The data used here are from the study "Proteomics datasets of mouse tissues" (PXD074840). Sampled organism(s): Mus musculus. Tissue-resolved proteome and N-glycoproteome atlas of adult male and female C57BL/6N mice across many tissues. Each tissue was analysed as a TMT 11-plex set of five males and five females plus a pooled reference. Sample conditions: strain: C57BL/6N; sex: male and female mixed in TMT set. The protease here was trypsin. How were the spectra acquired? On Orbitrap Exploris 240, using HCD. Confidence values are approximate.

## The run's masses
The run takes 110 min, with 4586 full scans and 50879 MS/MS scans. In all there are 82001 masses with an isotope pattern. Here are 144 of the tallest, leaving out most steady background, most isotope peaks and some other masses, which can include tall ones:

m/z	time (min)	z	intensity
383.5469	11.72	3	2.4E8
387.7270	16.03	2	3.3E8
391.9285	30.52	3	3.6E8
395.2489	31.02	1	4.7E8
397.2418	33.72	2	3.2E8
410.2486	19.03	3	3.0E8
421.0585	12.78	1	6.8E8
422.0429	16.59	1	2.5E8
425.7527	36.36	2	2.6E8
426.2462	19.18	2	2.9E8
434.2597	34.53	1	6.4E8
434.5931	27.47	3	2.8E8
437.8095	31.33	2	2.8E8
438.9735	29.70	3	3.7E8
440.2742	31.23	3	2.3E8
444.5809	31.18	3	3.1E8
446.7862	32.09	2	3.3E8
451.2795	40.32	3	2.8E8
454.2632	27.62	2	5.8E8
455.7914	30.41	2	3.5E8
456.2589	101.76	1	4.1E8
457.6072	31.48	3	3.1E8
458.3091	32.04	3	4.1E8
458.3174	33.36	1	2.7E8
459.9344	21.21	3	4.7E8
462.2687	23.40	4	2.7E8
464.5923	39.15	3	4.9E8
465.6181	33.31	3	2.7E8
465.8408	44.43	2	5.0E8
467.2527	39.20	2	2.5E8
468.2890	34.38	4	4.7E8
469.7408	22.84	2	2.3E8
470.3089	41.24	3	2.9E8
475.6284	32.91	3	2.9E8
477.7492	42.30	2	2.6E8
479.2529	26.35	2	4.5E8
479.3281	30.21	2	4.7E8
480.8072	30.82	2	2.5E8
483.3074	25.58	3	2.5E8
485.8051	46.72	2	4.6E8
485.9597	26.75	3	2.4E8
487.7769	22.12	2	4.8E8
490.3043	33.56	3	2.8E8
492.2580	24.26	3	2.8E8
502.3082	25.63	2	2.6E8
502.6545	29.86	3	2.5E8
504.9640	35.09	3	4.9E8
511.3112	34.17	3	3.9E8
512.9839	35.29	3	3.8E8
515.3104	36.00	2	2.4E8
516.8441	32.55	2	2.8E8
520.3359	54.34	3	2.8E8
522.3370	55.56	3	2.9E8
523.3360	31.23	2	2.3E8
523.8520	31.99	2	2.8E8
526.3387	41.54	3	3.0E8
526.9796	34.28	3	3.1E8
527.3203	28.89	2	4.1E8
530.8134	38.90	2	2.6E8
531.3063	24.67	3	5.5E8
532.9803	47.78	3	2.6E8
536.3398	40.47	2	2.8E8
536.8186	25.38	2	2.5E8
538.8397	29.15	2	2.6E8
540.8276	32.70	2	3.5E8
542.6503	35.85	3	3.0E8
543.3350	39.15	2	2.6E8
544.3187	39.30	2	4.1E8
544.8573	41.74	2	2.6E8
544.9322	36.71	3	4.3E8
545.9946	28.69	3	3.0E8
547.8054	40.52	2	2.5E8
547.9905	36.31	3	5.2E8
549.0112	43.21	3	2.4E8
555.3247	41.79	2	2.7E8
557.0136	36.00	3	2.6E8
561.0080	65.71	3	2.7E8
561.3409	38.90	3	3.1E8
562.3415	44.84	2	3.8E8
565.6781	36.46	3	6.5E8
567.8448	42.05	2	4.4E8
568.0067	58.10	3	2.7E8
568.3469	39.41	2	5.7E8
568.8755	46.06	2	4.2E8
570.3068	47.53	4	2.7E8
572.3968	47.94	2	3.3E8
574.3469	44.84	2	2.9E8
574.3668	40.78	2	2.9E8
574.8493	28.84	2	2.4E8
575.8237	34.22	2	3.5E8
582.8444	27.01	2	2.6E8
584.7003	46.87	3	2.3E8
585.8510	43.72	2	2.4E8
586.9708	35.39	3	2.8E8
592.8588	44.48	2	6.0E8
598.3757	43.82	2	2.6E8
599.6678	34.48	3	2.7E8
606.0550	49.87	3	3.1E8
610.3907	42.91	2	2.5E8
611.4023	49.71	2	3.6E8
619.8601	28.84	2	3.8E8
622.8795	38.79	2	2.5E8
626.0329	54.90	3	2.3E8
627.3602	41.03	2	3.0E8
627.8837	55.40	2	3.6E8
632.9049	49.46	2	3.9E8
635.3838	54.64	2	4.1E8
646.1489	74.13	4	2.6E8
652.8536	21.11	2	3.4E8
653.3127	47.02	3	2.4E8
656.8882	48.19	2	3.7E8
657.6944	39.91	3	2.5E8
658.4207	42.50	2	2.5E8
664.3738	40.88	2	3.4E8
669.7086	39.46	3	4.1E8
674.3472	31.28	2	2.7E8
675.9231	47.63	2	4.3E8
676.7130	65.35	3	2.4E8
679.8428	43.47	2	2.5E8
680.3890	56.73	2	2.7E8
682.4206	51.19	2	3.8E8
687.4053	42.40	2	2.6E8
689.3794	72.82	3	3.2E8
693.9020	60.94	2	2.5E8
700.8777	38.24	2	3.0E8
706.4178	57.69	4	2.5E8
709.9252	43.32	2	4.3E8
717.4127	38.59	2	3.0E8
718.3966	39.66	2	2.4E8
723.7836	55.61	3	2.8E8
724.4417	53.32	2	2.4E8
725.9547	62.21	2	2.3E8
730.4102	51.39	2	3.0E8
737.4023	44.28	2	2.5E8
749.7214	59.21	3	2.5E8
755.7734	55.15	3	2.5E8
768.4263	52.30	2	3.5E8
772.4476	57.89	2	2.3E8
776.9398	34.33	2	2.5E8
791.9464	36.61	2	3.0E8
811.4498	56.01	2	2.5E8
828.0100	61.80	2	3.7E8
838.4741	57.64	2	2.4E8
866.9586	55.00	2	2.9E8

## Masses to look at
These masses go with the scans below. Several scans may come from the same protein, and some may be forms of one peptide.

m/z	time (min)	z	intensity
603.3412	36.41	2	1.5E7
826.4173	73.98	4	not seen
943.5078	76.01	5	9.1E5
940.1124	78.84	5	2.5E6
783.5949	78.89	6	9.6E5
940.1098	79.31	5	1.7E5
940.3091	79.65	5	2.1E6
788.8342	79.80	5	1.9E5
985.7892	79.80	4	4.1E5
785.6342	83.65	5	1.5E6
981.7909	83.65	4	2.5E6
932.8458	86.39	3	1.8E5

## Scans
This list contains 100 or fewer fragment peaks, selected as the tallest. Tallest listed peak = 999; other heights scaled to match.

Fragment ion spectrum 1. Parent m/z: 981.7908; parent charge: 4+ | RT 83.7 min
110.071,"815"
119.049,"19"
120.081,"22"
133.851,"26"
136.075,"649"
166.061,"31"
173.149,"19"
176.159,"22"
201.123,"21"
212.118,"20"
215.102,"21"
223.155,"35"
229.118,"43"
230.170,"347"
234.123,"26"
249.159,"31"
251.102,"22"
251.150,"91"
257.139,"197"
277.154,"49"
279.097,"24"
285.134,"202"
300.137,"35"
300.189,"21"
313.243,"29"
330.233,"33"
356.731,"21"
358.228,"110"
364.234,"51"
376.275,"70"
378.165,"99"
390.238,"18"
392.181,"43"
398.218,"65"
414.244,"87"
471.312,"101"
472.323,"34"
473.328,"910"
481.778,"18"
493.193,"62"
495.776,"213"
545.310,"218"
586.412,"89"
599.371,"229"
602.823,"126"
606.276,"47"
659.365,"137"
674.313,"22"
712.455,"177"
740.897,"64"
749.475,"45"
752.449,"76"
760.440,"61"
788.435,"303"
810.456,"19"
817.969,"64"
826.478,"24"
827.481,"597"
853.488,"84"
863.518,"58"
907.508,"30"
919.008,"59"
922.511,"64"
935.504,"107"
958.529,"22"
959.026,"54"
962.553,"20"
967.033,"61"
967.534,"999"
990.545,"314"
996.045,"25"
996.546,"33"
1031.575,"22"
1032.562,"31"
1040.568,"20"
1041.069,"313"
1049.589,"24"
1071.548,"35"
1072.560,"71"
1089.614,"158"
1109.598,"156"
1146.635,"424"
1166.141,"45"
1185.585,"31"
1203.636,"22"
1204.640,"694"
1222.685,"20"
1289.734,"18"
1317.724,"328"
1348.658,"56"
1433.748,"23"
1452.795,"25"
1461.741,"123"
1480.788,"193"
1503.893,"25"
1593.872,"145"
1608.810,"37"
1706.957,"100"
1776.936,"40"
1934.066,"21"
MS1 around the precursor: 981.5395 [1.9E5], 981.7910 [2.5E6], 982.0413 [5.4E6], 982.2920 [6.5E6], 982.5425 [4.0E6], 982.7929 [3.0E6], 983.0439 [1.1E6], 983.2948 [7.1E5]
Candidates, best first: {"[+229.1629]-QLQLDYVDLYLIHFPMAMK[+229.1629]PGENYLPK[+229.1629]": "99%"}
Source protein: Estradiol 17 beta-dehydrogenase 5 (Akr1c6, P70694)
What each peak is: 967.534 is y13^2+; 473.328 is y2; 110.071 is H immonium; 1204.640 is b8; 136.075 is Y immonium; 827.481 is b5; 1146.635 is y8; 230.170 is whole tag; 1317.724 is b9; 990.545 is b6; 1041.069 is y14^2+; 788.435 is int(PMAMK[+229.1629]); 599.371 is b3; 285.134 is int(HF); 257.139 is int(HF-CO); 1480.788 is b10; 712.455 is b4; 1089.614 is b7; 1109.598 is y15^2+; 1593.872 is b11; 358.228 is b1; 471.312 is b2; 1706.957 is b12; 378.165 is int(DYV); 251.150 is int(IH); 586.412 is y3; 853.488 is y11^2+; 752.449 is y9^2+; 376.275 is y1; 398.218 is int(IHF); 817.969 is y10^2+; 922.511 is b13^2+; 493.193 is int(DYVD); 919.008 is y12^2+; 863.518 is y5; 959.026 is y13-NH3^2+; 364.234 is int(LIH); 277.154 is int(LY); 749.475 is y4; 1166.141 is y16^2+; 229.118 is int(LD); 392.181 is int(LDY); 300.137 is int(PMA); 223.155 is int(IH-CO); 996.546 is b14^2+ iso1; 330.233 is a1; 249.159 is int(LY-CO); 1032.562 is y7-NH3; 907.508 is y19^3+; 1503.893 is y9; 996.045 is b14^2+; 1452.795 is a10; 1049.589 is y7; 279.097 is int(DY); 251.102 is int(DY-CO); 958.529 is y13-H2O^2+; 1031.575 is y7-H2O; 120.081 is F immonium; 674.313 is int(PGENYL); 215.102 is int(VD); 1934.066 is y13; 201.123 is int(LD-CO); 1222.685 is y17^2+; 962.553 is a6; 810.456 is b5-NH3; 1289.734 is a9; 390.238 is int(LYL)

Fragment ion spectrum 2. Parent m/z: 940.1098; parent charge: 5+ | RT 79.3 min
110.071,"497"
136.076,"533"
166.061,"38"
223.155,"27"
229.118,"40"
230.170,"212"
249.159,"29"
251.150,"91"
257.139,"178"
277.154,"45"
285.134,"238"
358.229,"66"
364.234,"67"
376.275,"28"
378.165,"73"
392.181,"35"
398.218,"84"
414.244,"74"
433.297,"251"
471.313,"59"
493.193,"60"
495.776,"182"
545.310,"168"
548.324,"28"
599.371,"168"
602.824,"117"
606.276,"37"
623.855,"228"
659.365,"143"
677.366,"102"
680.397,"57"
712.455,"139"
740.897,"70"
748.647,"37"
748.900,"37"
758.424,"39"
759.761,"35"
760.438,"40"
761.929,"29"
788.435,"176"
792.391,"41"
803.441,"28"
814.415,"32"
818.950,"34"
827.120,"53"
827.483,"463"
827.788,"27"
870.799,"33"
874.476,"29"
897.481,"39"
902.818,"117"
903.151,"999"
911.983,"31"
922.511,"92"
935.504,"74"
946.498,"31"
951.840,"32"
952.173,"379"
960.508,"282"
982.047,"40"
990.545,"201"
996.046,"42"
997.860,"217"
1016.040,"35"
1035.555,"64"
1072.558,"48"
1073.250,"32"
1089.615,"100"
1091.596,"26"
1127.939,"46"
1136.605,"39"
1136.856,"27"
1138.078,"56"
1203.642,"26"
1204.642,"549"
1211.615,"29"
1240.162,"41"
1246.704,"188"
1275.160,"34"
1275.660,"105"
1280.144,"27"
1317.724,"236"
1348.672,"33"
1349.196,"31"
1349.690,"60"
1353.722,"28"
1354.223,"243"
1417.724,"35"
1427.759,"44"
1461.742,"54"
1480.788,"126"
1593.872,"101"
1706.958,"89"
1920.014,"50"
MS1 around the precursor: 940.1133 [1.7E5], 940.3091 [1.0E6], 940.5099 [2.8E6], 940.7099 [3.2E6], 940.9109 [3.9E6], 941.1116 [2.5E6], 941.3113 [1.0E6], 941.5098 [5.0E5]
Compared with scan 1, the neutral mass is about 772.38 Da heavier. Shared peaks include that scan's b8, b9, b10, b11, b12, b13^2+, b14^2+ and y1. Shifted by that mass, divided by the ion's charge: that scan's y13^2+ to 1353.722 (y18^2+ here).
Candidates, best first: {"[+229.1629]-QLQLDYVDLYLIHFPMAMK[+229.1629]PGENYLPK[+229.1629]DENGK[+229.1629]": "99%"}
Source protein: Estradiol 17 beta-dehydrogenase 5 (Akr1c6, P70694)
What each peak is: 1204.642 is b8; 136.076 is Y immonium; 110.071 is H immonium; 827.483 is b5; 433.297 is y2; 285.134 is int(HF); 1317.724 is b9; 230.170 is whole tag; 990.545 is b6; 257.139 is int(HF-CO); 788.435 is int(PMAMK[+229.1629]); 599.371 is b3; 712.455 is b4; 1480.788 is b10; 902.818 is y18^3+; 1593.872 is b11; 1089.615 is b7; 922.511 is b13^2+; 251.150 is int(IH); 1706.958 is b12; 398.218 is int(IHF); 378.165 is int(DYV); 364.234 is int(LIH); 358.229 is b1; 493.193 is int(DYVD); 471.313 is b2; 277.154 is int(LY); 996.046 is b14^2+; 229.118 is int(LD); 1136.605 is b17-H2O^2+; 392.181 is int(LDY); 951.840 is y19^3+; 249.159 is int(LY-CO); 376.275 is y1; 1353.722 is y18^2+; 223.155 is int(IH-CO)

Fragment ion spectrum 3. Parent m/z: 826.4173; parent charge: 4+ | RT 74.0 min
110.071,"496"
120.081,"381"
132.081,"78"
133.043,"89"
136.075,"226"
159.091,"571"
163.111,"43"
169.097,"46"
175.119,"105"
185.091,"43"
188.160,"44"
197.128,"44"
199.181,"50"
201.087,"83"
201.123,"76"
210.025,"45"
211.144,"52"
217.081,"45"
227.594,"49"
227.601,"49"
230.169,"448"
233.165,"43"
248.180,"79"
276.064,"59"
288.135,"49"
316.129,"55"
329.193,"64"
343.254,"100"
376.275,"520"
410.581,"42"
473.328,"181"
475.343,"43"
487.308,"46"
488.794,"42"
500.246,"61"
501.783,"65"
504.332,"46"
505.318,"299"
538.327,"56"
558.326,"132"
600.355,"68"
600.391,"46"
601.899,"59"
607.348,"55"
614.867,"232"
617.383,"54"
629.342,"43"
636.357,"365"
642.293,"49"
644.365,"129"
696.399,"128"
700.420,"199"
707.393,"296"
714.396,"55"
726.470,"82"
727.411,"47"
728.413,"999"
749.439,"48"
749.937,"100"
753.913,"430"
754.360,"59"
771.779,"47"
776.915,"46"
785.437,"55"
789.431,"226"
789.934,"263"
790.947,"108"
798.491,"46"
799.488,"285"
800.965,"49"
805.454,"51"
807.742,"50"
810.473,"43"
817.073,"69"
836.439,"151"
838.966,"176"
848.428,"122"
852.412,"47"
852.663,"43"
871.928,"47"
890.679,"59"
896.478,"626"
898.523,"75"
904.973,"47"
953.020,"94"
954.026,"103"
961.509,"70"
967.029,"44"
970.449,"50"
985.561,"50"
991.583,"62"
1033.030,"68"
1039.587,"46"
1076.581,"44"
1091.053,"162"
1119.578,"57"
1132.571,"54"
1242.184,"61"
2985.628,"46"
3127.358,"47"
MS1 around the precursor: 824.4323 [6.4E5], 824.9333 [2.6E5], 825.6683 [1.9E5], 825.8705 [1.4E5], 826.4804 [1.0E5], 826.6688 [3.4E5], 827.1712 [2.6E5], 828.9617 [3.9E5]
Candidates, best first: {"[+229.1629]-DENGK[+229.1629]LIYDAVDIC[+57.0215]DTWEAMEK[+229.1629]": "99%"}
Source protein: Estradiol 17 beta-dehydrogenase 5 (Akr1c6, P70694)
What each peak is: 896.478 is b12^2+; 159.091 is W immonium; 376.275 is y1; 230.169 is whole tag; 753.913 is b9^2+; 636.357 is y3; 505.318 is y2; 707.393 is y4; 789.934 is b10^2+ iso1; 614.867 is b7^2+; 136.075 is Y immonium; 789.431 is b10^2+; 838.966 is b11^2+; 836.439 is y5; 558.326 is b6^2+; 696.399 is b8^2+; 953.020 is b13^2+; 133.043 is C(cam) immonium; 1033.030 is b14^2+; 501.783 is b5^2+; 487.308 is y2-H2O

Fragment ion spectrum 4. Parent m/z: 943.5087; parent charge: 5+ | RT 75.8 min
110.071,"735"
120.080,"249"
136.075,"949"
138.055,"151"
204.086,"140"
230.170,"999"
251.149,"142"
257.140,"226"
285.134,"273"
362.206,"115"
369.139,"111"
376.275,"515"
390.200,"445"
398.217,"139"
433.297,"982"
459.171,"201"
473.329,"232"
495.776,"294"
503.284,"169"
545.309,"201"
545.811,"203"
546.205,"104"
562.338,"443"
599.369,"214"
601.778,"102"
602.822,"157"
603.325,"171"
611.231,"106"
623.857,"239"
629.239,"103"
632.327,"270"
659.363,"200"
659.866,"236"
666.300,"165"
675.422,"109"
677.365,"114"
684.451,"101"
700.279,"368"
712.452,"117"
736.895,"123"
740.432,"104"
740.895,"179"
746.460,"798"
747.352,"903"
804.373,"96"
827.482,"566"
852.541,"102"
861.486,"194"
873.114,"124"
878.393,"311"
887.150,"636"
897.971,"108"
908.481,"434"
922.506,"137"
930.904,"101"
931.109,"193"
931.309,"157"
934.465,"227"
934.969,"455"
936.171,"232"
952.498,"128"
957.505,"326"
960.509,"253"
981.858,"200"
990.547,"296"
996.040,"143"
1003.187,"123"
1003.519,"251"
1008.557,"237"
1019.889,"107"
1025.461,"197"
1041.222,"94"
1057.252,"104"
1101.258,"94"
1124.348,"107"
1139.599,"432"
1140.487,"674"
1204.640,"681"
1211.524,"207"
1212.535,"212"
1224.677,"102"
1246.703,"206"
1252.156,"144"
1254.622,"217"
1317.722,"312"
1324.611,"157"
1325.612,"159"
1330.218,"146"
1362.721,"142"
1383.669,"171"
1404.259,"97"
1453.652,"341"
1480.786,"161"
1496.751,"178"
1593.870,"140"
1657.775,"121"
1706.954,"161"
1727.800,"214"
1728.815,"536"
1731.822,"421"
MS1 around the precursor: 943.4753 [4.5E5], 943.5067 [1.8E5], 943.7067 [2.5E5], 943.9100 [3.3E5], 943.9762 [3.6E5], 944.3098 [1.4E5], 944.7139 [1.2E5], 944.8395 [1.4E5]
Against scan 2, this peptide measures about 16.99 Da heavier. The peaks in common include that scan's b9, b10, b11, b12, b13^2+, b14^2+, y1 and y2. Shifted by that mass, divided by the ion's charge: that scan's y18^3+ to 908.481, y19^3+ to 957.505.
Candidates, best first: {"[+229.1629]-QLQLDYVDLYLIHFPMAM[+15.9949]K[+229.1629]PGENYLPK[+229.1629]DEN[+0.9840]GK[+229.1629]": "50%", "[+229.1629]-QLQLDYVDLYLIHFPM[+15.9949]AMK[+229.1629]PGENYLPK[+229.1629]DEN[+0.9840]GK[+229.1629]": "45%"}
Source protein: Estradiol 17 beta-dehydrogenase 5 (Akr1c6, P70694)
What each peak is (top candidate): 230.170 is whole tag; 433.297 is y2; 136.075 is Y immonium; 110.071 is H immonium; 1204.640 is b8; 827.482 is b5; 376.275 is y1; 908.481 is y18^3+; 957.505 is y19^3+; 1317.722 is b9; 990.547 is b6; 960.509 is y13^2+; 1003.519 is y20^3+ iso1; 120.080 is F immonium; 623.857 is y7^2+; 599.369 is b3; 1246.703 is y7; 1480.786 is b10; 1706.954 is b12; 996.040 is b14^2+; 1593.870 is b11; 398.217 is int(IHF); 922.506 is b13^2+; 1003.187 is y20^3+; 712.452 is b4; 677.365 is y4

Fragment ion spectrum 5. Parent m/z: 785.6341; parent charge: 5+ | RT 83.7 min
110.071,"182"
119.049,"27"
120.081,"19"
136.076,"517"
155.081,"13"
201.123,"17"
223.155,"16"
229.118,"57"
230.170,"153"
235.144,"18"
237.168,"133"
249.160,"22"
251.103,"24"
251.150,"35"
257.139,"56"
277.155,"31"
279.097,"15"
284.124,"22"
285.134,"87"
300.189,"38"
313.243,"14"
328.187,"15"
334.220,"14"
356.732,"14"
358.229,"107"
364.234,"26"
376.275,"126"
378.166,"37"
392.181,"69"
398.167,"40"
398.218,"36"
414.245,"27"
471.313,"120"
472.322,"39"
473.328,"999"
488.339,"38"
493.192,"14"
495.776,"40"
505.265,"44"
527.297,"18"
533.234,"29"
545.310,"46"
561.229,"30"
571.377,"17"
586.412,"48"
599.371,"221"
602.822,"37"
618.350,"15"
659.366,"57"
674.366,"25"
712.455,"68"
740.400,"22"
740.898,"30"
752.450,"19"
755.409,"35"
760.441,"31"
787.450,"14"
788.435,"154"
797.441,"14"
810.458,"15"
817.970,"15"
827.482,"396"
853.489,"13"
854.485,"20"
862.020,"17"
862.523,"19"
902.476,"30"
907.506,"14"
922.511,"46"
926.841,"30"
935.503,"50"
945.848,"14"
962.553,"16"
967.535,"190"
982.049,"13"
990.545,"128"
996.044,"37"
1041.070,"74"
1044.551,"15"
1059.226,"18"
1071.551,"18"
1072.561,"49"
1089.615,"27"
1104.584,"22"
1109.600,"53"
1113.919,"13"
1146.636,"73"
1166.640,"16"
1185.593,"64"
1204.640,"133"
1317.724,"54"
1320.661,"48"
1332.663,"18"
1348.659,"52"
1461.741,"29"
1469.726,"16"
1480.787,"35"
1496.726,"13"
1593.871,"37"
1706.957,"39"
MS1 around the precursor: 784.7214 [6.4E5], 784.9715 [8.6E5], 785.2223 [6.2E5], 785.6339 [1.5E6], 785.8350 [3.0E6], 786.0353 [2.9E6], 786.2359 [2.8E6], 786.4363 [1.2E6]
The same neutral mass as scan 1, in a different charge state and at about the same time. The peaks in common include that scan's y8, y9^2+, y10^2+, y11^2+, y13^2+, y14^2+, y15^2+ and y19^3+.
Candidates, best first: {"[+229.1629]-QLQLDYVDLYLIHFPMAMK[+229.1629]PGENYLPK[+229.1629]": "99%"}
Source protein: Estradiol 17 beta-dehydrogenase 5 (Akr1c6, P70694)
What each peak is: 473.328 is y2; 136.076 is Y immonium; 827.482 is b5; 599.371 is b3; 967.535 is y13^2+; 110.071 is H immonium; 788.435 is int(PMAMK[+229.1629]); 230.170 is whole tag; 1204.640 is b8; 237.168 is y2^2+; 990.545 is b6; 376.275 is y1; 471.313 is b2; 358.229 is b1; 285.134 is int(HF); 1041.070 is y14^2+; 1146.636 is y8; 392.181 is int(LDY); 712.455 is b4; 229.118 is int(LD); 257.139 is int(HF-CO); 1317.724 is b9; 1109.600 is y15^2+; 586.412 is y3; 922.511 is b13^2+; 505.265 is int(DLYL); 398.167 is int(PGEN); 1706.957 is b12; 378.166 is int(DYV); 1593.871 is b11; 996.044 is b14^2+; 398.218 is int(IHF); 1480.787 is b10; 251.150 is int(IH); 277.155 is int(LY); 561.229 is int(PGENY); 926.841 is b19^3+; 1089.615 is b7; 364.234 is int(LIH); 251.103 is int(DY-CO); 284.124 is int(PGE); 249.160 is int(LY-CO); 120.081 is F immonium; 752.450 is y9^2+; 1059.226 is b23^3+; 527.297 is int(YLIH); 201.123 is int(LD-CO); 571.377 is a3; 962.553 is a6; 223.155 is int(IH-CO); 328.187 is int(VDL); 810.458 is b5-NH3; 279.097 is int(DY); 817.970 is y10^2+; 907.506 is y19^3+; 945.848 is y20^3+; 493.192 is int(DYVD); 853.489 is y11^2+; 155.081 is int(PG)

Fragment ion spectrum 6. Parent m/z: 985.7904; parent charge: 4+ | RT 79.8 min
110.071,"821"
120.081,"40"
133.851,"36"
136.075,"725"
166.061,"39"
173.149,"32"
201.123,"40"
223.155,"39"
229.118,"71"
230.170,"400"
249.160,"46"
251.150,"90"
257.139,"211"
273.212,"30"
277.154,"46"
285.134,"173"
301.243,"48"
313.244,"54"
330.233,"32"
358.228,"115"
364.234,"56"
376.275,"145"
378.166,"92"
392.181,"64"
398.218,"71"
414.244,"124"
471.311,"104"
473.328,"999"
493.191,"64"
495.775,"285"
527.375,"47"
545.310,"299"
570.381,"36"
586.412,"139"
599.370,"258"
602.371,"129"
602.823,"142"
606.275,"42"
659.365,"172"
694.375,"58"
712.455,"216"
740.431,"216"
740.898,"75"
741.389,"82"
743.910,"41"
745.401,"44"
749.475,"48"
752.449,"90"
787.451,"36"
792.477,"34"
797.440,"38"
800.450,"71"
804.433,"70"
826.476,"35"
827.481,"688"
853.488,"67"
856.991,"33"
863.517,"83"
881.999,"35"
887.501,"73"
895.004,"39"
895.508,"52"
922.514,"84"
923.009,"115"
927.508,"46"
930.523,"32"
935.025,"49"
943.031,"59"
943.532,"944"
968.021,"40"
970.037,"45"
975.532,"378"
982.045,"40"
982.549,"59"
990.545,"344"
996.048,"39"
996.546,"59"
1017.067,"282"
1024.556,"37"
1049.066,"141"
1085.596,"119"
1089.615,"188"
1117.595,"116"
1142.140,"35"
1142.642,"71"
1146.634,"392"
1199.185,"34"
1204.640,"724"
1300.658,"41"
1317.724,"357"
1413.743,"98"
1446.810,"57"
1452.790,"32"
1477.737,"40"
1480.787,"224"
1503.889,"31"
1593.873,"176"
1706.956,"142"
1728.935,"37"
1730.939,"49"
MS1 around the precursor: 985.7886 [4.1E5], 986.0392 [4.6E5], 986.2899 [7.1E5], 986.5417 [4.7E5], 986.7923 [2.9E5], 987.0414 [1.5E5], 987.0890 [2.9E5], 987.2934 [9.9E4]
Against scan 5, the neutral mass is about 16.00 Da heavier. Recurring here: scan 5's b13^2+, b14^2+, y1, y2, y3, y8, y9^2+ and y11^2+. Shifted by that mass, divided by the ion's charge: that scan's y13^2+ to 975.532, y14^2+ to 1049.066, y15^2+ to 1117.595.
Candidates, best first: {"[+229.1629]-QLQLDYVDLYLIHFPM[+15.9949]AMK[+229.1629]PGENYLPK[+229.1629]": "85%", "[+229.1629]-QLQLDYVDLYLIHFPMAM[+15.9949]K[+229.1629]PGENYLPK[+229.1629]": "10%"}
Source protein: Estradiol 17 beta-dehydrogenase 5 (Akr1c6, P70694)
What each peak is (top candidate): 473.328 is y2; 943.532 is y13-CH4SO^2+; 110.071 is H immonium; 136.075 is Y immonium; 1204.640 is b8; 827.481 is b5; 230.170 is whole tag; 1146.634 is y8; 975.532 is y13^2+; 1317.724 is b9; 990.545 is b6; 1017.067 is y14-CH4SO^2+; 599.370 is b3; 1480.787 is b10; 712.455 is b4; 257.139 is int(HF-CO); 1089.615 is b7; 1593.873 is b11; 285.134 is int(HF); 376.275 is y1; 1706.956 is b12; 1049.066 is y14^2+; 586.412 is y3; 1085.596 is y15-CH4SO^2+; 1117.595 is y15^2+; 923.009 is b13^2+ iso1; 358.228 is b1; 471.311 is b2; 378.166 is int(DYV); 251.150 is int(IH); 752.449 is y9^2+; 922.514 is b13^2+; 863.517 is y5; 398.218 is int(IHF); 229.118 is int(LD); 804.433 is int(PM[+15.9949]AMK[+229.1629]); 853.488 is y11^2+; 493.191 is int(DYVD); 392.181 is int(LDY); 996.546 is b14^2+ iso1; 364.234 is int(LIH); 749.475 is y4; 249.160 is int(LY-CO); 277.154 is int(LY); 745.401 is y15^3+; 201.123 is int(LD-CO); 120.081 is F immonium; 996.048 is b14^2+; 223.155 is int(IH-CO); 1452.790 is a10; 330.233 is a1; 1503.889 is y9

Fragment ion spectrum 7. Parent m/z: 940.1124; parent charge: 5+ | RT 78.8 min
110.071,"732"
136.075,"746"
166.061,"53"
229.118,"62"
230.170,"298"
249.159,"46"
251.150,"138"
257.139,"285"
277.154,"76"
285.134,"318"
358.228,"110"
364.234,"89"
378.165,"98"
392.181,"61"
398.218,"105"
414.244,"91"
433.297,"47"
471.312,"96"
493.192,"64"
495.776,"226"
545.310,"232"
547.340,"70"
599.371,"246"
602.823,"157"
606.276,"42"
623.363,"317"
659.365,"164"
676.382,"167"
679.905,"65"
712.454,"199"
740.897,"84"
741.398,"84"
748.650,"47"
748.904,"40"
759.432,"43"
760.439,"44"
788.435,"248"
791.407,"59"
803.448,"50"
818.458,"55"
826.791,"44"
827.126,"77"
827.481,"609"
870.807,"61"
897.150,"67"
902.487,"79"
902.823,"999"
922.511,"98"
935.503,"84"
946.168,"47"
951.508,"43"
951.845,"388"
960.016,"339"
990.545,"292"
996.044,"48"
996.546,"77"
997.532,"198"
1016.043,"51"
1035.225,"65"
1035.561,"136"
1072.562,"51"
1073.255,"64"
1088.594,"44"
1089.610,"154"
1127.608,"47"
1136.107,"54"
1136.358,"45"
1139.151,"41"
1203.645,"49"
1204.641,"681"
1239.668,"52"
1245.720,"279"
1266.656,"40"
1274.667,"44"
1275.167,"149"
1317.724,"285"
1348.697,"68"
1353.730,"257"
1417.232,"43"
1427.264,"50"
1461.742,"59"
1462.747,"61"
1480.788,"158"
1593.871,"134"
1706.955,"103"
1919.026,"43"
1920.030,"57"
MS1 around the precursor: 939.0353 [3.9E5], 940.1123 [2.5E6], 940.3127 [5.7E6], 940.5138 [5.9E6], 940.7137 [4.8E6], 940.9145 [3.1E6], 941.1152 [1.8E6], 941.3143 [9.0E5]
The same precursor as scan 2 and at about the same time. Recurring here: that scan's b11, b12, b13^2+, b14^2+, y2, y18^2+, y18^3+ and y19^3+.
Candidates, best first: {"[+229.1629]-QLQLDYVDLYLIHFPMAMK[+229.1629]PGENYLPK[+229.1629]DENGK[+229.1629]": "99%"}
Source protein: Estradiol 17 beta-dehydrogenase 5 (Akr1c6, P70694)
What each peak is: 902.823 is y18^3+; 136.075 is Y immonium; 110.071 is H immonium; 1204.641 is b8; 827.481 is b5; 951.845 is y19^3+; 960.016 is y13^2+; 285.134 is int(HF); 623.363 is y7^2+; 230.170 is whole tag; 990.545 is b6; 257.139 is int(HF-CO); 1317.724 is b9; 1245.720 is y7; 1353.730 is y18^2+; 788.435 is int(PMAMK[+229.1629]); 599.371 is b3; 712.454 is b4; 997.532 is y20^3+; 676.382 is y4; 1480.788 is b10; 1089.610 is b7; 251.150 is int(IH); 1035.561 is b15-H2O^2+; 1593.871 is b11; 358.228 is b1; 398.218 is int(IHF); 1706.955 is b12; 378.165 is int(DYV); 922.511 is b13^2+; 471.312 is b2; 364.234 is int(LIH); 902.487 is y12-H2O^2+; 827.126 is y16^3+ iso1; 996.546 is b14^2+ iso1; 277.154 is int(LY); 547.340 is y3; 679.905 is y8^2+; 1035.225 is y21^3+; 493.192 is int(DYVD); 229.118 is int(LD); 392.181 is int(LDY); 791.407 is y5; 1920.030 is y13 iso1; 818.458 is y10^2+; 1427.264 is y19^2+; 996.044 is b14^2+; 433.297 is y2; 249.159 is int(LY-CO); 826.791 is y16^3+; 759.432 is y14^3+; 1919.026 is y13; 951.508 is y13-NH3^2+

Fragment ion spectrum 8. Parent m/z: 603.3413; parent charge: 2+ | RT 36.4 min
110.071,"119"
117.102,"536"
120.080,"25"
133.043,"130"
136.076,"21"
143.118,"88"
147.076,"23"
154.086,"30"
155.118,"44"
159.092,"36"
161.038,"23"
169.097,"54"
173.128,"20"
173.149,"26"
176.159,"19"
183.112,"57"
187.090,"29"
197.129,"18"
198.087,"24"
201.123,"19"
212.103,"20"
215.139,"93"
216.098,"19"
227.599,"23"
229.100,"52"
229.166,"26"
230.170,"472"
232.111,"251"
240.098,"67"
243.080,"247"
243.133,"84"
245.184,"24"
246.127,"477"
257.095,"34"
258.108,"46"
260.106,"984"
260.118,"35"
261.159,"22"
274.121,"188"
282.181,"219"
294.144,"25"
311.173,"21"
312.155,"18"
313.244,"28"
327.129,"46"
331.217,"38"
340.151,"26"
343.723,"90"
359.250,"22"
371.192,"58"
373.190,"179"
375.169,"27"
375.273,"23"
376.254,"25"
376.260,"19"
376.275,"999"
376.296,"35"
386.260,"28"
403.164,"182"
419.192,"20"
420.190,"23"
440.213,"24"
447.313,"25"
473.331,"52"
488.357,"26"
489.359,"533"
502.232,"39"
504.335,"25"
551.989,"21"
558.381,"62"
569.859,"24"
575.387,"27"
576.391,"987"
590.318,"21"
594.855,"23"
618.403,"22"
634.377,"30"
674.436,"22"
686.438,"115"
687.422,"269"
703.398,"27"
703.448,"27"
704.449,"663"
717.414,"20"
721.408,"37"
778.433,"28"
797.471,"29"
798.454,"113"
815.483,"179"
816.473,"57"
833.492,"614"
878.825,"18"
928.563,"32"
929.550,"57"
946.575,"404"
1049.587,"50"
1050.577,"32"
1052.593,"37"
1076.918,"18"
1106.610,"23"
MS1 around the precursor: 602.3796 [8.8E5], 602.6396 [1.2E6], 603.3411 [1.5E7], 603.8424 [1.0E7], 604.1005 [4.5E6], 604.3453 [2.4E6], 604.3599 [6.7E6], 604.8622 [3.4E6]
Candidates, best first: {"VC[+57.0215]LEQSLK[+229.1629]": "99%"}
Source protein: Estradiol 17 beta-dehydrogenase 5 (Akr1c6, P70694)
What each peak is: 376.275 is y1; 576.391 is y3; 260.106 is b2; 704.449 is y4; 833.492 is y5; 489.359 is y2; 246.127 is int(C[+57.0215]L-CO); 230.170 is whole tag; 946.575 is y6; 687.422 is y4-NH3; 232.111 is a2; 274.121 is int(C[+57.0215]L); 403.164 is int(C[+57.0215]LE); 373.190 is b3; 815.483 is y5-H2O; 133.043 is C(cam) immonium; 686.438 is y4-H2O; 215.139 is int(LE-CO); 343.723 is y4-H2O^2+; 243.133 is int(LE); 240.098 is int(EQ-H2O); 558.381 is y3-H2O; 371.192 is int(LEQ); 929.550 is y6-NH3; 816.473 is y5-NH3; 183.112 is int(SL-H2O); 258.108 is int(EQ); 502.232 is b4; 928.563 is y6-H2O; 198.087 is int(QS-H2O); 1106.610 is y7; 359.250 is y1-NH3; 173.128 is int(SL-CO); 201.123 is int(SL); 216.098 is int(QS)

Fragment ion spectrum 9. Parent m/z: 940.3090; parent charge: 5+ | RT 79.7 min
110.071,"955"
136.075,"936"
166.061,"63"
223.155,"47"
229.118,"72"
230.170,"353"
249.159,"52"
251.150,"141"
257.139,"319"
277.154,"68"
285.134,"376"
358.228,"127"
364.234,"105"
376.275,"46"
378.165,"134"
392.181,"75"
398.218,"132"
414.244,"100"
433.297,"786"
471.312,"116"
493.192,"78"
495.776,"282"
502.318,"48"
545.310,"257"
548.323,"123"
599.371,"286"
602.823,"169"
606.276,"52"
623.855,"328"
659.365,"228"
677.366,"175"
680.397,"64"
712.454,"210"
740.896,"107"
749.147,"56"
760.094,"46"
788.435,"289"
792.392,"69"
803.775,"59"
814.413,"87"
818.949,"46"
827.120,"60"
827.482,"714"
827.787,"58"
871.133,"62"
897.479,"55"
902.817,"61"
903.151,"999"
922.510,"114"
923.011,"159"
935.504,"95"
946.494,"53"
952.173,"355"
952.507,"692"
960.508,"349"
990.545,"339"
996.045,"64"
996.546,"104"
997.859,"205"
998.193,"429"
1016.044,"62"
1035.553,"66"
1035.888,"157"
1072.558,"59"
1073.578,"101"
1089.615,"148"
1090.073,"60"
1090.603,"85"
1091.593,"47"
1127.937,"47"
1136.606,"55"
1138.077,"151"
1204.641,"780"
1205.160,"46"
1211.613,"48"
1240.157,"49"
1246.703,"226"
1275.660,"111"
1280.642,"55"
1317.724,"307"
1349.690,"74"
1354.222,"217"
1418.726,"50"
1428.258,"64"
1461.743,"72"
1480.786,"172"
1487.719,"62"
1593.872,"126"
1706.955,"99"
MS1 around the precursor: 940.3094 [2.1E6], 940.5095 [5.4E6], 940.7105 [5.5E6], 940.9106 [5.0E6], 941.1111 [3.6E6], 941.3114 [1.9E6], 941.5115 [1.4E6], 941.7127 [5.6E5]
Against scan 7, this peptide measures about 0.98 Da heavier. The peaks in common include that scan's b8, b9, b10, b11, b12, b13^2+, b14^2+ and y2. Shifted by that mass, divided by the ion's charge: that scan's y3 to 548.323, y4 to 677.366, y5 to 792.392, y7 to 1246.703, y7^2+ to 623.855.
Candidates, best first: {"[+229.1629]-QLQLDYVDLYLIHFPMAMK[+229.1629]PGENYLPK[+229.1629]DEN[+0.9840]GK[+229.1629]": "99%"}
Source protein: Estradiol 17 beta-dehydrogenase 5 (Akr1c6, P70694)
What each peak is: 903.151 is y18^3+; 110.071 is H immonium; 136.075 is Y immonium; 433.297 is y2; 1204.641 is b8; 827.482 is b5; 952.507 is y19^3+ iso1; 998.193 is y20^3+ iso1; 285.134 is int(HF); 952.173 is y19^3+; 230.170 is whole tag; 960.508 is y13^2+; 990.545 is b6; 623.855 is y7^2+; 257.139 is int(HF-CO); 1317.724 is b9; 788.435 is int(PMAMK[+229.1629]); 599.371 is b3; 1246.703 is y7; 1354.222 is y18^2+; 712.454 is b4; 997.859 is y20^3+; 677.366 is y4; 1480.786 is b10; 923.011 is b13^2+ iso1; 1035.888 is y21^3+ iso1; 1089.615 is b7; 251.150 is int(IH); 378.165 is int(DYV); 398.218 is int(IHF); 358.228 is b1; 1593.872 is b11; 548.323 is y3; 471.312 is b2; 922.510 is b13^2+; 364.234 is int(LIH); 996.546 is b14^2+ iso1; 1706.955 is b12; 814.413 is int(PK[+229.1629]DEN[+0.9840]); 493.192 is int(DYVD); 392.181 is int(LDY); 229.118 is int(LD); 792.392 is y5; 277.154 is int(LY); 1035.553 is y21^3+; 680.397 is y8^2+; 996.045 is b14^2+; 827.120 is y16^3+; 1136.606 is b17-H2O^2+; 249.159 is int(LY-CO); 223.155 is int(IH-CO); 818.949 is y10^2+; 376.275 is y1

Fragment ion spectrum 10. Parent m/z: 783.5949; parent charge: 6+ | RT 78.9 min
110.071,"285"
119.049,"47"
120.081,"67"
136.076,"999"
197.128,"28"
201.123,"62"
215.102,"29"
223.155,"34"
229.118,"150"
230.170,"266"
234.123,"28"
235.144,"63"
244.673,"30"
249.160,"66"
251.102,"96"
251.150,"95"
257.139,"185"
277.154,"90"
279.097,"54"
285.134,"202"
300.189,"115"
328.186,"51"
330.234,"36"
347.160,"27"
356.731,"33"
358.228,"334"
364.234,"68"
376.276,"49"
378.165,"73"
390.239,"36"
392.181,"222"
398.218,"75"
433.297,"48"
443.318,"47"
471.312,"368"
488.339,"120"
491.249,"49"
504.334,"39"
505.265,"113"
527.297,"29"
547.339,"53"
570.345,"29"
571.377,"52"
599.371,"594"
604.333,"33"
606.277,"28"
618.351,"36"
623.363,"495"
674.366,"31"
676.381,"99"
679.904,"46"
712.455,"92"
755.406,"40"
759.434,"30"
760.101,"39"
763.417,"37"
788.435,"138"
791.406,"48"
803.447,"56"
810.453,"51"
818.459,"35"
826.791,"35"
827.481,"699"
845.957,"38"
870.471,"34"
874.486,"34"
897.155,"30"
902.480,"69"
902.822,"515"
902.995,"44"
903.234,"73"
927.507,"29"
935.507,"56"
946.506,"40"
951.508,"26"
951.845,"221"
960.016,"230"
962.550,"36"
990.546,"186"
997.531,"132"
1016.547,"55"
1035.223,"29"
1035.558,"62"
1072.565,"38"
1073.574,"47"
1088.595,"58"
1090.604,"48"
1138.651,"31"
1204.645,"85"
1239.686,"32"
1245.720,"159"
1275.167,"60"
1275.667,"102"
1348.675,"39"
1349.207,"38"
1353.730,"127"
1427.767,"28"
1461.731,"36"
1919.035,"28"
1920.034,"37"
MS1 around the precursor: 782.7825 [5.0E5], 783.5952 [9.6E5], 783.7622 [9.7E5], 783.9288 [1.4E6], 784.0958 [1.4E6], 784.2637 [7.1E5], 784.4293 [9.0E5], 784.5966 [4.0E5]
The same neutral mass as scan 7, at another charge and at about the same time. Shared peaks include that scan's y13^2+, y14^3+, y16^3+, y18^2+, y18^3+, y19^3+, y20^3+ and y21^3+.
Candidates, best first: {"[+229.1629]-QLQLDYVDLYLIHFPMAMK[+229.1629]PGENYLPK[+229.1629]DENGK[+229.1629]": "99%"}
Source protein: Estradiol 17 beta-dehydrogenase 5 (Akr1c6, P70694)
What each peak is: 136.076 is Y immonium; 827.481 is b5; 599.371 is b3; 902.822 is y18^3+; 623.363 is y7^2+; 471.312 is b2; 358.228 is b1; 110.071 is H immonium; 230.170 is whole tag; 960.016 is y13^2+; 392.181 is int(LDY); 951.845 is y19^3+; 285.134 is int(HF); 990.546 is b6; 257.139 is int(HF-CO); 1245.720 is y7; 229.118 is int(LD); 788.435 is int(PMAMK[+229.1629]); 997.531 is y20^3+; 1353.730 is y18^2+; 505.265 is int(DLYL); 676.381 is y4; 251.102 is int(DY-CO); 251.150 is int(IH); 712.455 is b4; 277.154 is int(LY); 1204.645 is b8; 398.218 is int(IHF); 378.165 is int(DYV); 902.480 is y12-H2O^2+; 364.234 is int(LIH); 120.081 is F immonium; 249.160 is int(LY-CO); 201.123 is int(LD-CO); 1035.558 is b15-H2O^2+; 279.097 is int(DY); 547.339 is y3; 571.377 is a3; 328.186 is int(VDL); 810.453 is b5-NH3; 376.276 is y1; 491.249 is int(LDYV); 433.297 is y2; 791.406 is y5; 443.318 is a2; 679.904 is y8^2+; 1920.034 is y13 iso1; 962.550 is a6; 390.239 is int(LYL); 330.234 is a1; 826.791 is y16^3+; 818.459 is y10^2+; 870.471 is y17^3+; 223.155 is int(IH-CO); 1239.686 is y16^2+; 1138.651 is y14^2+; 759.434 is y14^3+; 1035.223 is y21^3+; 570.345 is int(PK[+229.1629]D); 527.297 is int(YLIH); 215.102 is int(VD); 1919.035 is y13; 951.508 is y13-NH3^2+

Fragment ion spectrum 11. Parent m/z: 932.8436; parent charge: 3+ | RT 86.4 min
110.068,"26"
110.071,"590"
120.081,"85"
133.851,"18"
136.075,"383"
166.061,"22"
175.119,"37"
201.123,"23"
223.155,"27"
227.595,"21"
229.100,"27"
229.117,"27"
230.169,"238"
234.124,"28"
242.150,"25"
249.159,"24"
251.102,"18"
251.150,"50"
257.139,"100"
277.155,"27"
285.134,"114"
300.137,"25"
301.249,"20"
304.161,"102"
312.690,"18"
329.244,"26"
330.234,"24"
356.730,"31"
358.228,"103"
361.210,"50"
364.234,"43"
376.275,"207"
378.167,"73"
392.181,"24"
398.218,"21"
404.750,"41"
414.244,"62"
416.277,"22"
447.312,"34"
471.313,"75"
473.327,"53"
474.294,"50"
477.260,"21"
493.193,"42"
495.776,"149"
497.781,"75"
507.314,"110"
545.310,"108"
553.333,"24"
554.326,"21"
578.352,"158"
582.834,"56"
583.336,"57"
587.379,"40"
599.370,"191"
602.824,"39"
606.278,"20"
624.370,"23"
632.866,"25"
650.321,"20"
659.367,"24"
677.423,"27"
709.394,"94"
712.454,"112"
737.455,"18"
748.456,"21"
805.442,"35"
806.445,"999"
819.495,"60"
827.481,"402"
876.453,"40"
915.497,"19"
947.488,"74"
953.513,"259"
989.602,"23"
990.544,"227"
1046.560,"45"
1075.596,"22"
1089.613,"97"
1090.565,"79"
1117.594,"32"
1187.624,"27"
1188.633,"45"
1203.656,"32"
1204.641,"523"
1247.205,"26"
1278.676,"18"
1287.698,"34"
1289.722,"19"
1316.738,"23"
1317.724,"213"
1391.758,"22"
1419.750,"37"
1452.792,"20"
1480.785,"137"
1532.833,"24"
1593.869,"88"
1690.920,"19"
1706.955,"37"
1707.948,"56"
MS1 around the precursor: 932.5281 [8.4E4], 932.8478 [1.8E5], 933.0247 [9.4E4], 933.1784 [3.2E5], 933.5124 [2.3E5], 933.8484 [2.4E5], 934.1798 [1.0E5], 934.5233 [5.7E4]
Compared with scan 1, the neutral mass is about 1127.63 Da lighter. Shared peaks include that scan's b6, b7, b8, b9, b10, b11, b12 and y1. Shifted by that mass, divided by the ion's charge: that scan's y13 to 806.445 (y5 here), y14^2+ to 477.260 (y6^2+ here).
Candidates, best first: {"[+229.1629]-QLQLDYVDLYLIHFPMAMK[+229.1629]": "99%"}
Source protein: Estradiol 17 beta-dehydrogenase 5 (Akr1c6, P70694)
What each peak is: 806.445 is y5; 110.071 is H immonium; 1204.641 is b8; 827.481 is b5; 136.075 is Y immonium; 953.513 is y6; 230.169 is whole tag; 990.544 is b6; 1317.724 is b9; 376.275 is y1; 599.370 is b3; 578.352 is y3; 1480.785 is b10; 285.134 is int(HF); 712.454 is b4; 507.314 is y2; 358.228 is b1; 257.139 is int(HF-CO); 1089.613 is b7; 709.394 is y4; 1593.869 is b11; 120.081 is F immonium; 1090.565 is y7; 471.313 is b2; 378.167 is int(DYV); 1707.948 is b12 iso1; 251.150 is int(IH); 364.234 is int(LIH); 493.193 is int(DYVD); 1706.955 is b12; 1203.656 is y8; 277.155 is int(LY); 229.117 is int(LD); 223.155 is int(IH-CO); 229.100 is int(PM); 242.150 is int(LQ); 300.137 is int(PMA); 392.181 is int(LDY); 249.159 is int(LY-CO); 330.234 is a1; 1316.738 is y9; 201.123 is int(LD-CO); 398.218 is int(IHF); 477.260 is y6^2+; 1452.792 is a10; 1289.722 is a9

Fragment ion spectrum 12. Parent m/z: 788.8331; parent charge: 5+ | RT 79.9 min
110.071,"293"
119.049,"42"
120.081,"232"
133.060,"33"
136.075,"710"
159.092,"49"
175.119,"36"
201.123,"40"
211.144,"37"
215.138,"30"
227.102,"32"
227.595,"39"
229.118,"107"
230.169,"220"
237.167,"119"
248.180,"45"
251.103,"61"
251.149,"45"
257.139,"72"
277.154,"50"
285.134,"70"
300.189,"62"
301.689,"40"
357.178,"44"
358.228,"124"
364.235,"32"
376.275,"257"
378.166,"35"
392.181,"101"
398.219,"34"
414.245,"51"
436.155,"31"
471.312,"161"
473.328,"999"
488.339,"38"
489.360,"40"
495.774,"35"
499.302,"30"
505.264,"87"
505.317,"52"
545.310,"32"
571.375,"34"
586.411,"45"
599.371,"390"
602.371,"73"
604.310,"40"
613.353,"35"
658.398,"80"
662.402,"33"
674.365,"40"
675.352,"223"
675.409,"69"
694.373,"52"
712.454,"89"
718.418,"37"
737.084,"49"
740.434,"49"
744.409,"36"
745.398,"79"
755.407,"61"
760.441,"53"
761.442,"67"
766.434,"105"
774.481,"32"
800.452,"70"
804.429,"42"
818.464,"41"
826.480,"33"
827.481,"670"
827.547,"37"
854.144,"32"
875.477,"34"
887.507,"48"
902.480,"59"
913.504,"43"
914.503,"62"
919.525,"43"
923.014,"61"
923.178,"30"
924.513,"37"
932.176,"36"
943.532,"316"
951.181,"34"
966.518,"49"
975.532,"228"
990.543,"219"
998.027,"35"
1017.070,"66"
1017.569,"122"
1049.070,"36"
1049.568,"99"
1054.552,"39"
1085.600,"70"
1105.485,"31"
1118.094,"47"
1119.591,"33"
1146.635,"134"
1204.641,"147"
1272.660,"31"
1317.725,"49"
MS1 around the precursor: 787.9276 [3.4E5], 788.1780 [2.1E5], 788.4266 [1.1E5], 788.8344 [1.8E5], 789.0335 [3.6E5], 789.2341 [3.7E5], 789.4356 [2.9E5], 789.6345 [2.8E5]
The same neutral mass as scan 6, at another charge and at about the same time. Shared peaks include that scan's b9, y1, y2, y3, y8, y13^2+, y14^2+ and y15^3+.
Candidates, best first: {"[+229.1629]-QLQLDYVDLYLIHFPM[+15.9949]AMK[+229.1629]PGENYLPK[+229.1629]": "75%", "[+229.1629]-QLQLDYVDLYLIHFPMAM[+15.9949]K[+229.1629]PGENYLPK[+229.1629]": "25%"}
Source protein: Estradiol 17 beta-dehydrogenase 5 (Akr1c6, P70694)
What each peak is (top candidate): 473.328 is y2; 136.075 is Y immonium; 827.481 is b5; 599.371 is b3; 943.532 is y13-CH4SO^2+; 110.071 is H immonium; 376.275 is y1; 120.081 is F immonium; 975.532 is y13^2+; 230.169 is whole tag; 990.543 is b6; 471.312 is b2; 1204.641 is b8; 1146.635 is y8; 358.228 is b1; 1017.569 is y14-CH4SO^2+ iso1; 237.167 is y2^2+; 229.118 is int(LD); 392.181 is int(LDY); 712.454 is b4; 505.264 is int(DLYL); 745.398 is y15^3+; 257.139 is int(HF-CO); 285.134 is int(HF); 1017.070 is y14-CH4SO^2+; 277.154 is int(LY); 966.518 is y13-H2O^2+; 1317.725 is b9; 1118.094 is b16^2+; 586.411 is y3; 251.149 is int(IH); 357.178 is int(QLD); 913.504 is b13-H2O^2+; 804.429 is int(PM[+15.9949]AMK[+229.1629]); 201.123 is int(LD-CO); 211.144 is int(LP); 932.176 is b19^3+; 1049.070 is y14^2+; 378.166 is int(DYV); 398.219 is int(IHF); 571.375 is a3; 951.181 is y20^3+; 364.235 is int(LIH)

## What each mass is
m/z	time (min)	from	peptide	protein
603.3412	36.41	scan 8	VC[+57.0215]LEQSLK[+229.1629]	Akr1c6
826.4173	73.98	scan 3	[+229.1629]-DENGK[+229.1629]LIYDAVDIC[+57.0215]DTWEAMEK[+229.1629]	Akr1c6
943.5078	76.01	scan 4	[+229.1629]-QLQLDYVDLYLIHFPMAM[+15.9949]K[+229.1629]PGENYLPK[+229.1629]DEN[+0.9840]GK[+229.1629] (site uncertain)	Akr1c6
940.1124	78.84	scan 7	[+229.1629]-QLQLDYVDLYLIHFPMAMK[+229.1629]PGENYLPK[+229.1629]DENGK[+229.1629]	Akr1c6
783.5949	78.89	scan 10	[+229.1629]-QLQLDYVDLYLIHFPMAMK[+229.1629]PGENYLPK[+229.1629]DENGK[+229.1629]	Akr1c6
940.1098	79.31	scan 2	[+229.1629]-QLQLDYVDLYLIHFPMAMK[+229.1629]PGENYLPK[+229.1629]DENGK[+229.1629]	Akr1c6
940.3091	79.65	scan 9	[+229.1629]-QLQLDYVDLYLIHFPMAMK[+229.1629]PGENYLPK[+229.1629]DEN[+0.9840]GK[+229.1629]	Akr1c6
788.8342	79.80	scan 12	[+229.1629]-QLQLDYVDLYLIHFPM[+15.9949]AMK[+229.1629]PGENYLPK[+229.1629] (site uncertain)	Akr1c6
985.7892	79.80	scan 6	[+229.1629]-QLQLDYVDLYLIHFPM[+15.9949]AMK[+229.1629]PGENYLPK[+229.1629] (site uncertain)	Akr1c6
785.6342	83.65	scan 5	[+229.1629]-QLQLDYVDLYLIHFPMAMK[+229.1629]PGENYLPK[+229.1629]	Akr1c6
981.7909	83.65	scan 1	[+229.1629]-QLQLDYVDLYLIHFPMAMK[+229.1629]PGENYLPK[+229.1629]	Akr1c6
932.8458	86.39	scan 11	[+229.1629]-QLQLDYVDLYLIHFPMAMK[+229.1629]	Akr1c6

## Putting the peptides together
- Scans 1, 2, 3, 4, 5, 6, 7, 8, 9, 10, 11 and 12: 5 peptides of Estradiol 17 beta-dehydrogenase 5 (Akr1c6, P70694). These scans cover residues 97-153 of its 323 residues.